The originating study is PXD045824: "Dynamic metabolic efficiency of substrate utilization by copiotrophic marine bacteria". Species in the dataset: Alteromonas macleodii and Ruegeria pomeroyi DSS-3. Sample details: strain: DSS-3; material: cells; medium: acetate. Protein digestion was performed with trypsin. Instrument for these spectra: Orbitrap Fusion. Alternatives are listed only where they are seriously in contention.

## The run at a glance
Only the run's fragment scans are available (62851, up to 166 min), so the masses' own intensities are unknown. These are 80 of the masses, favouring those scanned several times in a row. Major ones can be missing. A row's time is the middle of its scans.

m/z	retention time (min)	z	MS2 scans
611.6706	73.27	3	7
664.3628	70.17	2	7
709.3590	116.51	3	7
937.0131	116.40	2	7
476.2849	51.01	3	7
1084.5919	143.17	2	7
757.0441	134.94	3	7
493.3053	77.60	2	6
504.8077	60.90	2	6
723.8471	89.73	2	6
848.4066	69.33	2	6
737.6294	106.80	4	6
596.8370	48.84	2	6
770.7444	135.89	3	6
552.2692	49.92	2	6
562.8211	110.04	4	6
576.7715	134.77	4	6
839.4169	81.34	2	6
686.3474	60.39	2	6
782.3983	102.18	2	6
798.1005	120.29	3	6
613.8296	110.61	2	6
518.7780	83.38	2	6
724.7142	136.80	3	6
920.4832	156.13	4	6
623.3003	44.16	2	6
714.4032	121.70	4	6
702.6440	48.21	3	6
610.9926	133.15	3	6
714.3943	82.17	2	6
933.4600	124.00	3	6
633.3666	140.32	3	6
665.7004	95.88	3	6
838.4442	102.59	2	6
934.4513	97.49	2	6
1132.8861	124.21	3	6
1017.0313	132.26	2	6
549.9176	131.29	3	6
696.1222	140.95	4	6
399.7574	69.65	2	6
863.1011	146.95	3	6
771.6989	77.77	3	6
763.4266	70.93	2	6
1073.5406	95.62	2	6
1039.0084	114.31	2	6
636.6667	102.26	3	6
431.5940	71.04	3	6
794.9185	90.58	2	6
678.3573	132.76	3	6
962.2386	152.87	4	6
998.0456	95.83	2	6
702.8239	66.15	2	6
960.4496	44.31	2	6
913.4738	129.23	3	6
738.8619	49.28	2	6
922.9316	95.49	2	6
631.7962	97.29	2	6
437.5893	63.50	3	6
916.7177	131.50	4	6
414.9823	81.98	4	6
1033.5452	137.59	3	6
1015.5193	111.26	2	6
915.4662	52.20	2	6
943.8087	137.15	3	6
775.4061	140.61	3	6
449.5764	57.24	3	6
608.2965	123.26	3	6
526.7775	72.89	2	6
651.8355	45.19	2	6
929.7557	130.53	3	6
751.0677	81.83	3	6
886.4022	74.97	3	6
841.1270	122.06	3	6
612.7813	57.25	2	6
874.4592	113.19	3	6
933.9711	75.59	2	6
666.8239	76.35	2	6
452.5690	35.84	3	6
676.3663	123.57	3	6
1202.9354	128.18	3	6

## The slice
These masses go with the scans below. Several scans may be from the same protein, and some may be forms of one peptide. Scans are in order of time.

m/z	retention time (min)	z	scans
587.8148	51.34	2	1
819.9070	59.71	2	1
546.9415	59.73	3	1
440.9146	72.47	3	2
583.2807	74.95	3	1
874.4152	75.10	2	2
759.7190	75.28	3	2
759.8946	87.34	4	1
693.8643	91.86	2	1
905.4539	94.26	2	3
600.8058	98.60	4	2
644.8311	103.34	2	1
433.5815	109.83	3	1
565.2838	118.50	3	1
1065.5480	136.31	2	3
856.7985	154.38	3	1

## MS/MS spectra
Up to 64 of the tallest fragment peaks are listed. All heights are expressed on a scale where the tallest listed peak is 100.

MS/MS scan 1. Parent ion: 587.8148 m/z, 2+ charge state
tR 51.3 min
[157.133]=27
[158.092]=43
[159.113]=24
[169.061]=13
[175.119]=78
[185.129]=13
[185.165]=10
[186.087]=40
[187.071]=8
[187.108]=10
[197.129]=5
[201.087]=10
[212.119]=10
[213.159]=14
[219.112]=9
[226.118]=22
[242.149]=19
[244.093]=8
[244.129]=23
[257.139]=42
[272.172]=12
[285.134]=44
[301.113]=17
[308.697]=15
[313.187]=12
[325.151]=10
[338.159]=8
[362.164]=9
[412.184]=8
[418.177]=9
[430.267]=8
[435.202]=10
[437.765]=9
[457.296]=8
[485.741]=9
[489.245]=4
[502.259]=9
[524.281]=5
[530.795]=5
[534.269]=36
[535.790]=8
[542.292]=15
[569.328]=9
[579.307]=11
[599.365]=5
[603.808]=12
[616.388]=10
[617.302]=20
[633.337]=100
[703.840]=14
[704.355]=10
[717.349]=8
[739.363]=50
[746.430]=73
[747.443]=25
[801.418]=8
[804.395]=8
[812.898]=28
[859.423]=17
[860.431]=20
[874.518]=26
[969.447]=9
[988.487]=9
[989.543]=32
Identified fragments: 175.119 -> y1 +R, 435.202 -> y3 +ME, 534.269 -> y4 +V, 633.337 -> y5 +V, 874.518 -> y7 +KI, 437.765 -> y7(2+), 989.543 -> y8 +D, 530.795 -> y9(2+) +A, 186.087 -> b2 +NA, 301.113 -> b3 +D, 542.292 -> b5 +KI, 418.177 -> y3-NH3, 169.061 -> b2-NH3, 412.184 -> b4-NH3, 524.281 -> b5-H2O, 158.092 -> a2, 579.307 -> precursor-NH3(2+), 185.165 -> int(IV-CO), 187.071 -> int(AD), 213.159 -> int(IV), 244.129 -> int(DK)
Matches:
* NADKIVVMER [0.99]

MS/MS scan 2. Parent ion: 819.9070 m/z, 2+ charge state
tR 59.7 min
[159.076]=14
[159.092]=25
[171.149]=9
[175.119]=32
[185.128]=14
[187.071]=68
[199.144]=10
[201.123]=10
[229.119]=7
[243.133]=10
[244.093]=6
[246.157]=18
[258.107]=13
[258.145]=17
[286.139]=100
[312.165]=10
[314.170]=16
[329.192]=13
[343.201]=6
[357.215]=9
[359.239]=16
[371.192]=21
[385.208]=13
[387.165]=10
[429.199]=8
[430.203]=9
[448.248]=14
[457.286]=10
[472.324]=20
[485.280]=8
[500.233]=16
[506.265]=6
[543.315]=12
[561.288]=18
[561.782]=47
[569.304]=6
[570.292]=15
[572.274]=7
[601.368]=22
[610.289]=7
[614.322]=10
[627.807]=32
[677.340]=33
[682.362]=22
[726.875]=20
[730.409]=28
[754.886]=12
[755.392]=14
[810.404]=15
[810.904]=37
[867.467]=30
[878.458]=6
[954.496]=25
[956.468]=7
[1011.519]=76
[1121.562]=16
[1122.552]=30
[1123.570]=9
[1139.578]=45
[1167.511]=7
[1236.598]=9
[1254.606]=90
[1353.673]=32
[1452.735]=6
Identified fragments: 175.119 -> y1 +R, 246.157 -> y2 +A, 359.239 -> y3 +L, 472.324 -> y4 +L, 601.368 -> y5 +E, 730.409 -> y6 +E, 867.467 -> y7 +H, 954.496 -> y8 +S, 1011.519 -> y9 +G, 506.265 -> y9(2+), 1139.578 -> y10 +Q, 570.292 -> y10(2+), 1254.606 -> y11 +D, 627.807 -> y11(2+), 1353.673 -> y12 +V, 677.340 -> y12(2+), 1452.735 -> y13 +V, 726.875 -> y13(2+), 187.071 -> b2 +GE, 286.139 -> b3 +V, 385.208 -> b4 +V, 500.233 -> b5 +D, 1121.562 -> y10-H2O, 1122.552 -> y10-NH3, 561.288 -> y10-H2O(2+), 561.782 -> y10-NH3(2+), 1236.598 -> y11-H2O, 159.076 -> a2, 258.145 -> a3, 357.215 -> a4, 810.904 -> precursor-H2O(2+), 171.149 -> int(VV-CO), 185.128 -> int(LA), 199.144 -> int(VV), 201.123 -> int(EV-CO), 229.119 -> int(EV), 243.133 -> int(EL), 244.093 -> int(DQ), 314.170 -> int(VVD)
Matches:
* GEVVDQGSHEELLAR [0.99]

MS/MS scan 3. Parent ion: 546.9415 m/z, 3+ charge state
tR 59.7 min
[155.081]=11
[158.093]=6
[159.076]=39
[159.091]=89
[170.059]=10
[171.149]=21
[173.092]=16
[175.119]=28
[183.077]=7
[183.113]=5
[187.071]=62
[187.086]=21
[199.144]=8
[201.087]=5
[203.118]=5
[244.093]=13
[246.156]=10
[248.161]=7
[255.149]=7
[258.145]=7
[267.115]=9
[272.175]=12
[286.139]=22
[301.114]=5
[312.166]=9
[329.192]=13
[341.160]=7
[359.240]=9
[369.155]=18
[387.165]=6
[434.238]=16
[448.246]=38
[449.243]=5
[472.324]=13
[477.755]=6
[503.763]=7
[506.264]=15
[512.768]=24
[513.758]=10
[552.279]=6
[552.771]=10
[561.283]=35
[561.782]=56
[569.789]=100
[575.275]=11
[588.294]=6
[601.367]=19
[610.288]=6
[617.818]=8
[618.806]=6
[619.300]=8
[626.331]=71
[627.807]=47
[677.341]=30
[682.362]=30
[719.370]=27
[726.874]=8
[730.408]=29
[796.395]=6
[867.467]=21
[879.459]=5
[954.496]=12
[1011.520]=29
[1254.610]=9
The same neutral mass as scan 2, in a different charge state and at about the same time. Shared peaks include scan 2's y7, y8, y9, y9(2+), y11, y11(2+), y12(2+) and y13(2+).
Identified fragments: 175.119 -> y1 +R, 246.156 -> y2 +A, 359.240 -> y3 +L, 472.324 -> y4 +L, 601.367 -> y5 +E, 730.408 -> y6 +E, 867.467 -> y7 +H, 434.238 -> y7(2+), 954.496 -> y8 +S, 477.755 -> y8(2+), 1011.520 -> y9 +G, 506.264 -> y9(2+), 1254.610 -> y11 +DQ, 627.807 -> y11(2+), 677.341 -> y12(2+) +V, 726.874 -> y13(2+) +V, 187.071 -> b2 +GE, 286.139 -> b3 +V, 158.093 -> y1-NH3, 561.283 -> y10-H2O(2+), 561.782 -> y10-NH3(2+), 618.806 -> y11-H2O(2+), 619.300 -> y11-NH3(2+), 610.288 -> b6-H2O, 159.076 -> a2, 258.145 -> a3, 171.149 -> int(VV-CO), 199.144 -> int(VV), 244.093 -> int(DQ), 301.114 -> int(DQG)
Matches:
* GEVVDQGSHEELLAR [0.99]

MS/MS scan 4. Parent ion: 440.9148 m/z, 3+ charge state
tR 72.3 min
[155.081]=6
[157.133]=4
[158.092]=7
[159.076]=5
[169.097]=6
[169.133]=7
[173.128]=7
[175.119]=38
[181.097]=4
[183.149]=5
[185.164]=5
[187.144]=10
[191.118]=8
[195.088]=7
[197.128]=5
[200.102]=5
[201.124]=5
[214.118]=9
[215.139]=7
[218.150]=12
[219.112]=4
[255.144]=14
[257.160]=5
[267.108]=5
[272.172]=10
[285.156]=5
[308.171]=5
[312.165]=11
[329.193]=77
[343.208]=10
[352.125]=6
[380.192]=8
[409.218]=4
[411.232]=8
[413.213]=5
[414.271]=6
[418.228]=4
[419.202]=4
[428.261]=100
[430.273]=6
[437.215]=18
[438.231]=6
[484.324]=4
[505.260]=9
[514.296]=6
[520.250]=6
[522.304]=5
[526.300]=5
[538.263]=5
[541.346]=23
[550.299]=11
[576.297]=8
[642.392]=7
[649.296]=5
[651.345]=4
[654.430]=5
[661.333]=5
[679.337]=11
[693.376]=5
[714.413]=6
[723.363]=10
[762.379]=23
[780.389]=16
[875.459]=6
Identified fragments: 175.119 -> y1 +R, 272.172 -> y2 +P, 329.193 -> y3 +G, 428.261 -> y4 +V, 541.346 -> y5 +L, 642.392 -> y6 +T, 380.192 -> b3 +LEH, 437.215 -> b4 +G, 219.112 -> b4(2+), 550.299 -> b5 +L, 679.337 -> b6 +E, 780.389 -> b7 +T, 158.092 -> y1-NH3, 255.144 -> y2-NH3, 312.165 -> y3-NH3, 411.232 -> y4-NH3, 419.202 -> b4-H2O, 661.333 -> b6-H2O, 762.379 -> b7-H2O, 875.459 -> b8-H2O, 438.231 -> b8-H2O(2+), 215.139 -> a2, 409.218 -> a4, 522.304 -> a5, 651.345 -> a6, 155.081 -> int(GP), 195.088 -> int(HG), 267.108 -> int(EH), 308.171 -> int(HGL)
Matches:
* LEHGLETLVGPR [0.99]

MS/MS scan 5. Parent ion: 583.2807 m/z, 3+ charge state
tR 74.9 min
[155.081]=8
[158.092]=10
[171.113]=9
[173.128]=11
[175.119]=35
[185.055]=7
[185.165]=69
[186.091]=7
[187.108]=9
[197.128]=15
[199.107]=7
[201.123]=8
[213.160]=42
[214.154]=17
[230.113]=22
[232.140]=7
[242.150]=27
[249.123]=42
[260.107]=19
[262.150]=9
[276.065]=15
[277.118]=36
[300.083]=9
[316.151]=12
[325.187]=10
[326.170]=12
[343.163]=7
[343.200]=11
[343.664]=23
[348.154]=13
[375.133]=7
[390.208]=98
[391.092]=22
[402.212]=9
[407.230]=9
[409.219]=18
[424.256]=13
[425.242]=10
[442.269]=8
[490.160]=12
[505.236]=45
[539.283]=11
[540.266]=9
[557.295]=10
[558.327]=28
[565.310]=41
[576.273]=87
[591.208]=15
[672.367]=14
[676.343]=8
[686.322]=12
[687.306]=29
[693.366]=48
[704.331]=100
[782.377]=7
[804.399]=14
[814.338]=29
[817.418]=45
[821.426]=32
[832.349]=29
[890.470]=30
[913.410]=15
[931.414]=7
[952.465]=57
Identified fragments: 175.119 -> y1 +R, 390.208 -> y4 +GGT, 505.236 -> y5 +D, 576.273 -> y6 +A, 704.331 -> y7 +Q, 817.418 -> y8 +I, 409.219 -> y8(2+), 242.150 -> b2 +QI, 343.200 -> b3 +T, 442.269 -> b4 +V, 557.295 -> b5 +D, 832.349 -> b7 +C[Carbamidomethyl]D, 931.414 -> b8 +V, 158.092 -> y1-NH3, 686.322 -> y7-H2O, 687.306 -> y7-NH3, 343.664 -> y7-H2O(2+), 325.187 -> b3-H2O, 326.170 -> b3-NH3, 424.256 -> b4-H2O, 425.242 -> b4-NH3, 539.283 -> b5-H2O, 540.266 -> b5-NH3, 814.338 -> b7-H2O, 913.410 -> b8-H2O, 214.154 -> a2, 173.128 -> int(TV-CO), 201.123 -> int(TV), 276.065 -> int(DC[Carbamidomethyl]), 316.151 -> int(TVD), 375.133 -> int(VDC[Carbamidomethyl]), 391.092 -> int(DC[Carbamidomethyl]D), 490.160 -> int(VDC[Carbamidomethyl]D)
Matches:
* QITVDC[Carbamidomethyl]DVIQADGGTR [0.99]
Probably mixed in: LVMQQGVFSR, charge 2, m/z 582.81; its peaks: 213.160 -> b2, 262.150 -> y2, 565.310 -> y5, 693.366 -> y6, 821.426 -> y7, 952.465 -> y8

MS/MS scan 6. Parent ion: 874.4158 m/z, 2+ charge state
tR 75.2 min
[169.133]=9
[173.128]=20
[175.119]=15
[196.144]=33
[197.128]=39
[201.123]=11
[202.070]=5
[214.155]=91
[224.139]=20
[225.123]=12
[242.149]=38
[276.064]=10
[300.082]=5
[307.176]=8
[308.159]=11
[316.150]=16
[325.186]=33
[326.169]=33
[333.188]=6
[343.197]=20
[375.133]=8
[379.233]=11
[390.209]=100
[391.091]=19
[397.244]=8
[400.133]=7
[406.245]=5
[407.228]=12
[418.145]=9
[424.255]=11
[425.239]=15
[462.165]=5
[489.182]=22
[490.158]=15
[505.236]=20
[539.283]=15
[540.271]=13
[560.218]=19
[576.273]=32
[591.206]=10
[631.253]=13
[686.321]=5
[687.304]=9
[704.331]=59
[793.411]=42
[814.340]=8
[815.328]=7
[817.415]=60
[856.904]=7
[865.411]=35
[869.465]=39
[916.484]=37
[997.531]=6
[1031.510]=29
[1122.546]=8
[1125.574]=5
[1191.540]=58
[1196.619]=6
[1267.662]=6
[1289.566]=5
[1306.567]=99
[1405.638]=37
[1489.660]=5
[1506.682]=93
Same neutral mass as scan 5, in a different charge state and at about the same time. The peaks in common include scan 5's b2, b3, y1, y4, y5, y6, y7 and y8.
Identified fragments: 175.119 -> y1 +R, 333.188 -> y3 +GT, 390.209 -> y4 +G, 505.236 -> y5 +D, 576.273 -> y6 +A, 704.331 -> y7 +Q, 817.415 -> y8 +I, 916.484 -> y9 +V, 1031.510 -> y10 +D, 1191.540 -> y11 +C[Carbamidomethyl], 1306.567 -> y12 +D, 1405.638 -> y13 +V, 1506.682 -> y14 +T, 242.149 -> b2 +QI, 343.197 -> b3 +T, 686.321 -> y7-H2O, 687.304 -> y7-NH3, 1489.660 -> y14-NH3, 224.139 -> b2-H2O, 225.123 -> b2-NH3, 325.186 -> b3-H2O, 326.169 -> b3-NH3, 424.255 -> b4-H2O, 425.239 -> b4-NH3, 539.283 -> b5-H2O, 540.271 -> b5-NH3, 814.340 -> b7-H2O, 815.328 -> b7-NH3, 214.155 -> a2, 865.411 -> precursor-H2O(2+), 173.128 -> int(TV-CO), 201.123 -> int(TV), 276.064 -> int(DC[Carbamidomethyl]), 316.150 -> int(TVD), 375.133 -> int(VDC[Carbamidomethyl]), 391.091 -> int(DC[Carbamidomethyl]D), 490.158 -> int(VDC[Carbamidomethyl]D)
Matches:
* QITVDC[Carbamidomethyl]DVIQADGGTR [0.99]

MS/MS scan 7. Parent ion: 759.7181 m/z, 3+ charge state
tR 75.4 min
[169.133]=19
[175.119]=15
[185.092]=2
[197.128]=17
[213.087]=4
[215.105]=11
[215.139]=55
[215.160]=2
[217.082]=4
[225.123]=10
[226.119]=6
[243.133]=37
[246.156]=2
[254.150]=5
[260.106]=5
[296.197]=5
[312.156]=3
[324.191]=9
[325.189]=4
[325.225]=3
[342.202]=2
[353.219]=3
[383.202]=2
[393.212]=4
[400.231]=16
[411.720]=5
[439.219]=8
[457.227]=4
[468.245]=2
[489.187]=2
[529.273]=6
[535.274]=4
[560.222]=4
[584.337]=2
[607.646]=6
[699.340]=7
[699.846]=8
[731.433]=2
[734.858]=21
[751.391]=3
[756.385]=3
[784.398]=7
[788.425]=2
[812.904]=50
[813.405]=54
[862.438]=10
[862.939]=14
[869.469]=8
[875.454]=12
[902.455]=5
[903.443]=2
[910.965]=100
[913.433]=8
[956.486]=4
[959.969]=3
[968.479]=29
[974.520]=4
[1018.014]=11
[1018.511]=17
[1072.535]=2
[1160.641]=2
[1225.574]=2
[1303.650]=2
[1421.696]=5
Identified fragments: 175.119 -> y1 +R, 400.231 -> y3 +PQ, 529.273 -> y4 +E, 913.433 -> y8, 535.274 -> y9(2+) +R, 699.340 -> y12(2+) +AQE, 734.858 -> y13(2+) +A, 784.398 -> y14(2+) +V, 812.904 -> y15(2+) +G, 862.438 -> y16(2+) +V, 910.965 -> y17(2+) +P, 968.479 -> y18(2+) +D, 1018.014 -> y19(2+) +V, 243.133 -> b2 +EL, 342.202 -> b3 +V, 457.227 -> b4 +D, 383.202 -> y3-NH3, 902.455 -> y17-NH3(2+), 959.969 -> y18-NH3(2+), 225.123 -> b2-H2O, 324.191 -> b3-H2O, 439.219 -> b4-H2O, 751.391 -> b15-NH3(2+), 215.139 -> a2, 169.133 -> int(PV-CO), 185.092 -> int(DP-CO), 197.128 -> int(PV), 213.087 -> int(DP), 226.119 -> int(PQ), 254.150 -> int(PVG), 312.156 -> int(VDP), 353.219 -> int(PVGV), 699.846 -> y12(2+) iso1, 813.405 -> y15(2+) iso1, 862.939 -> y16(2+) iso1, 1018.511 -> y19(2+) iso1
Matches:
* ELVDPVGVAAQERPGTEEPQR [0.99]

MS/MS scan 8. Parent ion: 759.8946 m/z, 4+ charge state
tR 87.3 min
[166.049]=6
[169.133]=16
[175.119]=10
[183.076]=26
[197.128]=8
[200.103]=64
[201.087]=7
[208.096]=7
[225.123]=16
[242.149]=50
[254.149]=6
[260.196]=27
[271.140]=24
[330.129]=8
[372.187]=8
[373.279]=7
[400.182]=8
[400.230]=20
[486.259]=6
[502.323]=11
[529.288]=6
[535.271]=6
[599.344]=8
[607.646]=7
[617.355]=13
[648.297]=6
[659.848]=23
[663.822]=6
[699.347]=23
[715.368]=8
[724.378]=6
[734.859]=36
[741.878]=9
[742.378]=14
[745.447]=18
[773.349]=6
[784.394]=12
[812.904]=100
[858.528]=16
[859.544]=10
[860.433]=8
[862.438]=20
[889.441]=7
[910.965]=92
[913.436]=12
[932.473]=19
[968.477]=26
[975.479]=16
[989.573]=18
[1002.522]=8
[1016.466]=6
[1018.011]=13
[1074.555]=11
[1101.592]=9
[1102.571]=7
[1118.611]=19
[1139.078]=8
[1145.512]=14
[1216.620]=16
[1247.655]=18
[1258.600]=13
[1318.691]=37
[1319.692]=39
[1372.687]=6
Relative to scan 7, this peptide measures about 759.42 Da heavier. Shared peaks include that scan's y12(2+), y13(2+), y14(2+), y15(2+), y16(2+), y17(2+), y18(2+) and y19(2+). Moved by the same mass: scan 7's b4 to 1216.620 (b11 here).
Identified fragments: 175.119 -> y1 +R, 400.230 -> y3 +PQ, 913.436 -> y8, 535.271 -> y9(2+) +R, 663.822 -> y11(2+) +QE, 699.347 -> y12(2+) +A, 734.859 -> y13(2+) +A, 784.394 -> y14(2+) +V, 812.904 -> y15(2+) +G, 862.438 -> y16(2+) +V, 910.965 -> y17(2+) +P, 607.646 -> y17(3+), 968.477 -> y18(2+) +D, 1018.011 -> y19(2+) +V, 1074.555 -> y20(2+) +L, 1139.078 -> y21(2+) +E, 932.473 -> y26(3+), 242.149 -> b2 +LQ, 889.441 -> b8, 1002.522 -> b9 +L, 1101.592 -> b10 +V, 1216.620 -> b11 +D, 400.182 -> y7-NH3(2+), 225.123 -> b2-NH3, 372.187 -> b3-NH3, 1102.571 -> b21-NH3(2+), 169.133 -> int(PV-CO), 197.128 -> int(PV), 200.103 -> int(AQ), 254.149 -> int(PVG), 271.140 -> int(AAQ)
Matches:
* LQFEGGKELVDPVGVAAQERPGTEEPQR [0.90]

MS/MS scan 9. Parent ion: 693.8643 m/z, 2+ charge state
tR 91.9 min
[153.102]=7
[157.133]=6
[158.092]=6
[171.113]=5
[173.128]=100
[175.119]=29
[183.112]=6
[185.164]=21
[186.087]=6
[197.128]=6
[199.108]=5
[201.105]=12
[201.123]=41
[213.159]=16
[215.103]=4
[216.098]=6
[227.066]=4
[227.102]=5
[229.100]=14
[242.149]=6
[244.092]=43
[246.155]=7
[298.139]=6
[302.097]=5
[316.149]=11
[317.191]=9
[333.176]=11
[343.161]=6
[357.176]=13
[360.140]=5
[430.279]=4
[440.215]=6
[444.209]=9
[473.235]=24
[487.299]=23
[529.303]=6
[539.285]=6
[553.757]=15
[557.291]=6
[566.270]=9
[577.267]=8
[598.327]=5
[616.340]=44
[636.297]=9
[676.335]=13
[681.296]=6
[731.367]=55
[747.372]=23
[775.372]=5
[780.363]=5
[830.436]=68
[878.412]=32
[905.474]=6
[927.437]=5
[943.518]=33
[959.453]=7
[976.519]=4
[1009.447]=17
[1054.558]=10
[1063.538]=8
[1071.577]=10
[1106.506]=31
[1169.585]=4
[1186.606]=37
Identified fragments: 175.119 -> y1 +R, 246.155 -> y2 +A, 317.191 -> y3 +A, 430.279 -> y4 +L, 487.299 -> y5 +G, 616.340 -> y6 +E, 731.367 -> y7 +D, 830.436 -> y8 +V, 943.518 -> y9 +L, 1071.577 -> y10 +Q, 1186.606 -> y11 +D, 201.123 -> b2 +TV, 316.149 -> b3 +D, 444.209 -> b4 +Q, 557.291 -> b5 +L, 158.092 -> y1-NH3, 598.327 -> y6-H2O, 1054.558 -> y10-NH3, 1169.585 -> y11-NH3, 183.112 -> b2-H2O, 298.139 -> b3-H2O, 539.285 -> b5-H2O, 173.128 -> a2, 171.113 -> int(GL), 185.164 -> int(LV-CO), 213.159 -> int(LV), 215.103 -> int(VD), 216.098 -> int(DQ-CO), 242.149 -> int(QL), 244.092 -> int(DQ), 302.097 -> int(DEG), 343.161 -> int(VDQ), 357.176 -> int(DQL)
Matches:
* TVDQLVDEGLAAR [0.99]

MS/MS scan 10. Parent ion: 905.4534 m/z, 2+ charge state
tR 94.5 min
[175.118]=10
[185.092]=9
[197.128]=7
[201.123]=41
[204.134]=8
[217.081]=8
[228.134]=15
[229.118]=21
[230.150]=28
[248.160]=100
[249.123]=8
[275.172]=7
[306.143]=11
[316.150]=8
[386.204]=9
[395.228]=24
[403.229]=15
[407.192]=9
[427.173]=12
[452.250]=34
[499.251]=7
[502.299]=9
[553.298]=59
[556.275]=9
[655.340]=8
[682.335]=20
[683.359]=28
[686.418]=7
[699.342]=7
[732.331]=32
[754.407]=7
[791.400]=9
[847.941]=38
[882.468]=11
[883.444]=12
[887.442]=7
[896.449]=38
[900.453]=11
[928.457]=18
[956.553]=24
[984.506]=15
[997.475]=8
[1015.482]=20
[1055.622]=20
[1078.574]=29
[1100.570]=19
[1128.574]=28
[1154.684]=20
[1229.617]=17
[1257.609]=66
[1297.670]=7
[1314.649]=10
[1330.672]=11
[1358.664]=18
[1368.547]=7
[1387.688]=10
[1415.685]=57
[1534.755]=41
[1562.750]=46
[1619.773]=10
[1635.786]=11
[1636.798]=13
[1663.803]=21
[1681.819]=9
Identified fragments: 248.160 -> y2 +TK, 395.228 -> y3 +F, 452.250 -> y4 +G, 553.298 -> y5 +T, 682.335 -> y6 +E, 882.468 -> y8 +SI, 1078.574 -> y10 +PV, 683.359 -> y12(2+) +MR, 791.400 -> y14(2+) +SE, 847.941 -> y15(2+) +L, 229.118 -> b2 +DL, 316.150 -> b3 +S, 732.331 -> b6 +EMR, 928.457 -> b8 +PV, 1015.482 -> b9 +S, 1128.574 -> b10 +I, 1257.609 -> b11 +E, 1358.664 -> b12 +T, 1415.685 -> b13 +G, 1562.750 -> b14 +F, 1663.803 -> b15 +T, 230.150 -> y2-H2O, 997.475 -> b9-H2O, 556.275 -> b10-NH3(2+), 699.342 -> b13-H2O(2+), 201.123 -> a2, 1100.570 -> a10, 1229.617 -> a11, 1330.672 -> a12, 1387.688 -> a13, 1534.755 -> a14, 896.449 -> precursor-H2O(2+), 197.128 -> int(PV), 217.081 -> int(SE), 249.123 -> int(FT), 306.143 -> int(TGF), 407.192 -> int(TGFT)
Matches:
* DLSEMRPVSIETGFTK [0.99]

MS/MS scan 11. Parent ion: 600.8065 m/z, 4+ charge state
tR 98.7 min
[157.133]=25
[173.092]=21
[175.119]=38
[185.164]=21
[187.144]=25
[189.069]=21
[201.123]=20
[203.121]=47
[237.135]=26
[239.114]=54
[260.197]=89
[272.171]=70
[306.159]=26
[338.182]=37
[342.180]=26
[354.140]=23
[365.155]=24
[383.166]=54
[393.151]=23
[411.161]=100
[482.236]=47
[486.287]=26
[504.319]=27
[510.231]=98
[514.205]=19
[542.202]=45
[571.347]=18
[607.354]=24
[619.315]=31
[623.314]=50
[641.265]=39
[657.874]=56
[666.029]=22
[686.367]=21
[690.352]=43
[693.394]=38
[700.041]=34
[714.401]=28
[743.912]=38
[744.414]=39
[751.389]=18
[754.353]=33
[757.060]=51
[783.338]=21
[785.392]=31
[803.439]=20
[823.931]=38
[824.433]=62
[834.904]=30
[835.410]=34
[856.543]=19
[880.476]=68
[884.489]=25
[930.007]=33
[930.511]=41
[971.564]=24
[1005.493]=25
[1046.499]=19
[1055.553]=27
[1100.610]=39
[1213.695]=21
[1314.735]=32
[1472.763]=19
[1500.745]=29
Identified fragments: 260.197 -> y2 +IK, 504.319 -> y4 +PF, 856.543 -> y7 +RVP, 971.564 -> y8 +D, 486.287 -> y8(2+), 1100.610 -> y9 +E, 1213.695 -> y10 +I, 607.354 -> y10(2+), 1314.735 -> y11 +T, 657.874 -> y11(2+), 693.394 -> y12(2+) +A, 743.912 -> y13(2+) +T, 823.931 -> y14(2+) +C[Carbamidomethyl], 880.476 -> y15(2+) +L, 930.007 -> y16(2+) +V, 666.029 -> y17(3+) +H, 757.060 -> y20(3+) +GDT, 189.069 -> b2 +MG, 542.202 -> b5 +DTH, 641.265 -> b6 +V, 754.353 -> b7 +L, 514.205 -> a5, 338.182 -> int(THV), 342.180 -> int(PPF), 354.140 -> int(DTH), 411.161 -> int(GDTH), 744.414 -> y13(2+) iso1, 824.433 -> y14(2+) iso1, 930.511 -> y16(2+) iso1
Matches:
* MGDTHVLC[Carbamidomethyl]TATIEDRVPPFIK [0.99]

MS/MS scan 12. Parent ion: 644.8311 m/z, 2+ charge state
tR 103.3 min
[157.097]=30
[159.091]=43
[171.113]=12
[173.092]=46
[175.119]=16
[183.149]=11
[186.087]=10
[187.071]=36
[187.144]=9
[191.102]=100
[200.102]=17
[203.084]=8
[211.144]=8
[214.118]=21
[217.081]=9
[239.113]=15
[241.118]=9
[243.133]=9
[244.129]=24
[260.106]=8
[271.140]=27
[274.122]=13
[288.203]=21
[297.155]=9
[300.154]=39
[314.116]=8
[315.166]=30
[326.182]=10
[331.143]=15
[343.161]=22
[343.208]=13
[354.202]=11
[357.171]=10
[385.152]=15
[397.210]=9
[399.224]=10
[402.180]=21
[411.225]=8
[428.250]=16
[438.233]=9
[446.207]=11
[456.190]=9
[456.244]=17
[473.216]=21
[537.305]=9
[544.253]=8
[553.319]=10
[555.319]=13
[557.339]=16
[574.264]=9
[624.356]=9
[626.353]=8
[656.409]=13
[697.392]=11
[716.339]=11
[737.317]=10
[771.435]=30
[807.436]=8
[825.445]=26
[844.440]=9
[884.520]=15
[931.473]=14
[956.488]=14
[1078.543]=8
Identified fragments: 191.102 -> y2 +TA, 157.097 -> b2 +GV, 214.118 -> b3 +G, 343.161 -> b4 +E, 456.244 -> b5 +L, 626.353 -> b7 +VA, 697.392 -> b8 +A, 825.445 -> b9 +Q, 956.488 -> b10 +M, 173.092 -> y2-H2O, 244.129 -> y3-H2O, 315.166 -> y4-H2O, 446.207 -> y5-H2O, 574.264 -> y6-H2O, 716.339 -> y8-H2O, 438.233 -> b5-H2O, 537.305 -> b6-H2O, 807.436 -> b9-H2O, 428.250 -> a5, 271.140 -> int(AAQ), 274.122 -> int(MAA), 300.154 -> int(GEL), 331.143 -> int(AQM), 399.224 -> int(VGEL), 402.180 -> int(AAQM)
Matches:
* GVGELVAAQMAATA [0.99]
Probably mixed in: THTQDATPLTLGQEFSGYAHQIR, charge 4, m/z 643.57; its peaks: 175.119 -> y1, 239.113 -> b2, 288.203 -> y2, 553.319 -> y4, 624.356 -> y5, 844.440 -> y7, 931.473 -> y8, 1078.543 -> y9

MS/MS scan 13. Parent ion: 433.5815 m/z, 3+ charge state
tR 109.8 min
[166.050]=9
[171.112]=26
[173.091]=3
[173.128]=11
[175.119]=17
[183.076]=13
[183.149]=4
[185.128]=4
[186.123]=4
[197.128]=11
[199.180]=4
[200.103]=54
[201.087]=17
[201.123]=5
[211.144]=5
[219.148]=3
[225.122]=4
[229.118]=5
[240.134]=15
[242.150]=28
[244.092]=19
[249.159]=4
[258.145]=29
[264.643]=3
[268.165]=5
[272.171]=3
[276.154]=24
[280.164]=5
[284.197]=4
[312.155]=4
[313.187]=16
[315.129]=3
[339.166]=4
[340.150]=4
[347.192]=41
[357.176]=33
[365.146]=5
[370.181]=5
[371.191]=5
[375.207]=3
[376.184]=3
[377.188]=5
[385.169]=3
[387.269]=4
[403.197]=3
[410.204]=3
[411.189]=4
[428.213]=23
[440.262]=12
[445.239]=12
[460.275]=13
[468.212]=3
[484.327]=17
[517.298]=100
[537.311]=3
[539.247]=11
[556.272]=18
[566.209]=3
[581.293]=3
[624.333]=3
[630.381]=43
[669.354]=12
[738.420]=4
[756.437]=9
Identified fragments: 276.154 -> y2 +EK, 347.192 -> y3 +A, 460.275 -> y4 +L, 517.298 -> y5 +G, 630.381 -> y6 +L, 200.103 -> b2 +AQ, 313.187 -> b3 +L, 428.213 -> b4 +D, 556.272 -> b5 +Q, 669.354 -> b6 +L, 258.145 -> y2-H2O, 183.076 -> b2-NH3, 410.204 -> b4-H2O, 411.189 -> b4-NH3, 539.247 -> b5-NH3, 171.112 -> int(LG), 173.091 -> int(AE-CO), 185.128 -> int(LA), 201.087 -> int(AE), 201.123 -> int(LD-CO), 229.118 -> int(LD), 242.150 -> int(QL), 244.092 -> int(DQ), 284.197 -> int(LLG), 357.176 -> int(QLD), 371.191 -> int(GLAE)
Matches:
* AQLDQLLGLAEK [0.99]

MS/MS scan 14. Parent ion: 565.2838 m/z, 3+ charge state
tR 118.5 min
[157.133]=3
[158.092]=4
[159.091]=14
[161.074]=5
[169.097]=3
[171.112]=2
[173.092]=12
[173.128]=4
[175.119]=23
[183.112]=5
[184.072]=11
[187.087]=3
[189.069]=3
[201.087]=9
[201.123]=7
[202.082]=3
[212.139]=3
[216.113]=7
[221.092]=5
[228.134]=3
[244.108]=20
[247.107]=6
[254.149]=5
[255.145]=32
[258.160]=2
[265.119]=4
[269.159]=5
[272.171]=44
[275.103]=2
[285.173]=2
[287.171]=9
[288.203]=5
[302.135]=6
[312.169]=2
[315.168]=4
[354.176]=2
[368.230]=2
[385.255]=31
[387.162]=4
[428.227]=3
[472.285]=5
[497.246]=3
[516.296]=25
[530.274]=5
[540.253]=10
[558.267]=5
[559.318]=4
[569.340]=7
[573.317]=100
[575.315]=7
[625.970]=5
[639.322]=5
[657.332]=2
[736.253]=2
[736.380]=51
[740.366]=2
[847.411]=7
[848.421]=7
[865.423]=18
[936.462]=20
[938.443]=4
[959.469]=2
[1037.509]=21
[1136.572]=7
Identified fragments: 175.119 -> y1 +R, 272.171 -> y2 +P, 385.255 -> y3 +L, 516.296 -> y4 +M, 573.317 -> y5 +G, 736.380 -> y6 +Y, 865.423 -> y7 +E, 936.462 -> y8 +A, 1037.509 -> y9 +T, 1136.572 -> y10 +V, 202.082 -> b3 +GSG, 315.168 -> b4 +L, 558.267 -> b6 +GW, 657.332 -> b7 +V, 158.092 -> y1-NH3, 255.145 -> y2-NH3, 368.230 -> y3-NH3, 847.411 -> y7-H2O, 184.072 -> b3-H2O, 354.176 -> b5-H2O, 540.253 -> b6-H2O, 639.322 -> b7-H2O, 740.366 -> b8-H2O, 287.171 -> a4, 530.274 -> a6, 161.074 -> int(GM-CO), 171.112 -> int(GL), 173.092 -> int(TA), 173.128 -> int(VT-CO), 183.112 -> int(VT-H2O), 189.069 -> int(GM), 201.087 -> int(AE), 201.123 -> int(VT), 216.113 -> int(GW-CO), 221.092 -> int(YG), 228.134 -> int(GLG), 244.108 -> int(GW), 302.135 -> int(TAE), 159.091 -> W immonium, 848.421 -> y7-H2O iso1
Matches:
* GSGLGWVTAEYGMLPR [0.99]

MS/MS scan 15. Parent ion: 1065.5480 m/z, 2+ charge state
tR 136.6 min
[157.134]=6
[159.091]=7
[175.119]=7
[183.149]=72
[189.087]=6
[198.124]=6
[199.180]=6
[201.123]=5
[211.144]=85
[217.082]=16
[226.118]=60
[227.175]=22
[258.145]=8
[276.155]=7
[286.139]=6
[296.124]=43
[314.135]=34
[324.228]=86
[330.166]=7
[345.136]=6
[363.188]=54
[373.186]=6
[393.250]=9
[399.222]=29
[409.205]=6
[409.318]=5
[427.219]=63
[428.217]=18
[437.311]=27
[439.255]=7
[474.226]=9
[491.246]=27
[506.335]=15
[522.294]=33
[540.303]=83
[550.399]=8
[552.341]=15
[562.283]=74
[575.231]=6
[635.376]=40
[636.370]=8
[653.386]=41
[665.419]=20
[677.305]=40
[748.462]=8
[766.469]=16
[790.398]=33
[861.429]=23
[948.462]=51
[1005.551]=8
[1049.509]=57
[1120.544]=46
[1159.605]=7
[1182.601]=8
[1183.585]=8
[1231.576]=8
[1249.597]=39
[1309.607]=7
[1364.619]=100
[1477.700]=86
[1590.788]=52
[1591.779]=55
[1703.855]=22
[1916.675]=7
Identified fragments: 276.155 -> y2 +EK, 363.188 -> y3 +S, 491.246 -> y4 +Q, 562.283 -> y5 +A, 677.305 -> y6 +D, 790.398 -> y7 +L, 861.429 -> y8 +A, 948.462 -> y9 +S, 1049.509 -> y10 +T, 1120.544 -> y11 +A, 1249.597 -> y12 +E, 1364.619 -> y13 +D, 1477.700 -> y14 +L, 1590.788 -> y15 +L, 1703.855 -> y16 +L, 217.082 -> b2 +DT, 314.135 -> b3 +P, 427.219 -> b4 +I, 540.303 -> b5 +L, 653.386 -> b6 +L, 766.469 -> b7 +L, 258.145 -> y2-H2O, 1231.576 -> y12-H2O, 296.124 -> b3-H2O, 409.205 -> b4-H2O, 522.294 -> b5-H2O, 635.376 -> b6-H2O, 748.462 -> b7-H2O, 189.087 -> a2, 286.139 -> a3, 399.222 -> a4, 183.149 -> int(PI-CO), 199.180 -> int(IL-CO), 211.144 -> int(PI), 227.175 -> int(IL), 324.228 -> int(PIL), 428.217 -> int(LDAQ), 437.311 -> int(PILL), 550.399 -> int(PILLL), 665.419 -> int(PILLLD), 1591.779 -> y15 iso1
Matches:
* DTPILLLDEATSALDAQSEK [0.99]

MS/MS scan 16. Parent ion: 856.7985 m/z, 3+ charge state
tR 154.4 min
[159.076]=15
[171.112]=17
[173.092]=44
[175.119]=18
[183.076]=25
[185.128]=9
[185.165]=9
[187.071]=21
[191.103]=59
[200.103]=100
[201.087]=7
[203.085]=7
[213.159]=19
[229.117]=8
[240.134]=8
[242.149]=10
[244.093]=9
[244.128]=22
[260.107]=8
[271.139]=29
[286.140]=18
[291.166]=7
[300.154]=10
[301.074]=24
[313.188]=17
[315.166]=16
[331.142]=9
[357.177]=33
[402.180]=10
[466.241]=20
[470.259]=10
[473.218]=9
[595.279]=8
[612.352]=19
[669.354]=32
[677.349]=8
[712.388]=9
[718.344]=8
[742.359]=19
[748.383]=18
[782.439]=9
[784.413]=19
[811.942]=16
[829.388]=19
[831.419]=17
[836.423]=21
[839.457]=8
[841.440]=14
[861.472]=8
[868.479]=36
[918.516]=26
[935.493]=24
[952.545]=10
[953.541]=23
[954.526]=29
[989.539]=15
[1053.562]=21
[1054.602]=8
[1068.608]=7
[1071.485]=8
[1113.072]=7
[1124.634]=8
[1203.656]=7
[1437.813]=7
Against scan 13, this peptide measures about 1269.65 Da heavier. Shared peaks include that scan's b2, b3 and b6.
Identified fragments: 191.103 -> y2 +TA, 200.103 -> b2 +AQ, 313.188 -> b3 +L, 669.354 -> b6 +DQL, 782.439 -> b7 +L, 839.457 -> b8 +G, 952.545 -> b9 +L, 811.942 -> b16(2+), 868.479 -> b17(2+) +L, 953.541 -> b19(2+) +VA, 173.092 -> y2-H2O, 244.128 -> y3-H2O, 315.166 -> y4-H2O, 183.076 -> b2-NH3, 242.149 -> int(GLA), 271.139 -> int(AAQ), 286.140 -> int(VGE), 300.154 -> int(GEL), 331.142 -> int(AQM), 357.177 -> int(QLD), 402.180 -> int(AAQM), 470.259 -> int(LDQL)
Matches:
* AQLDQLLGLAEKGVGELVAAQMAATA [0.90]
Probably mixed in: LKKEDHDITDSPVSPSQLGGIIDLIASDAISGK, charge 4, m/z 855.70; its peaks: 291.166 -> y3, 677.349 -> y7, 748.383 -> y8, 861.472 -> y9

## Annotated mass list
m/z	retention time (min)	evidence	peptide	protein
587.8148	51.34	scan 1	NADKIVVMER	Efflux ABC transporter, transmembrane ATP-binding protein (Q5LP22)
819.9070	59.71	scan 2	GEVVDQGSHEELLAR	Efflux ABC transporter, transmembrane ATP-binding protein (Q5LP22)
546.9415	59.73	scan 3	GEVVDQGSHEELLAR	Efflux ABC transporter, transmembrane ATP-binding protein (Q5LP22)
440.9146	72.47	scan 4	LEHGLETLVGPR	Efflux ABC transporter, transmembrane ATP-binding protein (Q5LP22)
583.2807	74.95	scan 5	QITVDC[Carbamidomethyl]DVIQADGGTR	rph
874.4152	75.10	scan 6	QITVDC[Carbamidomethyl]DVIQADGGTR	rph
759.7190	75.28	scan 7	ELVDPVGVAAQERPGTEEPQR	Efflux ABC transporter, transmembrane ATP-binding protein (Q5LP22)
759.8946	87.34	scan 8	LQFEGGKELVDPVGVAAQERPGTEEPQR	Efflux ABC transporter, transmembrane ATP-binding protein (Q5LP22)
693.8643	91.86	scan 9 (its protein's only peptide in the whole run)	TVDQLVDEGLAAR	Transcriptional regulator, MarR family (Q5LLB9) (rests on one peptide)
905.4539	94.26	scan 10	DLSEMRPVSIETGFTK	rph
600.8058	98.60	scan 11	MGDTHVLC[Carbamidomethyl]TATIEDRVPPFIK	rph
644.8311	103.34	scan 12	GVGELVAAQMAATA	rph
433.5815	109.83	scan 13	AQLDQLLGLAEK	rph
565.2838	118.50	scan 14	GSGLGWVTAEYGMLPR	rph
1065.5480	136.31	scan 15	DTPILLLDEATSALDAQSEK	Efflux ABC transporter, transmembrane ATP-binding protein (Q5LP22)
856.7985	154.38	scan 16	AQLDQLLGLAEKGVGELVAAQMAATA	rph

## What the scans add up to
- Scans 1, 2, 3, 4, 7, 8 and 15: 6 peptides of Efflux ABC transporter, transmembrane ATP-binding protein (SPO3030, Q5LP22). These scans cover residues 503-514, 535-554, 581-605 and 615-642 of its 656 residues.
- Scans 5, 6, 10, 11, 12, 13, 14 and 16: 7 peptides of Ribonuclease PH (rph, Q5LWF6). These scans cover residues 7-22, 32-68, 111-126 and 212-237 of its 237 residues.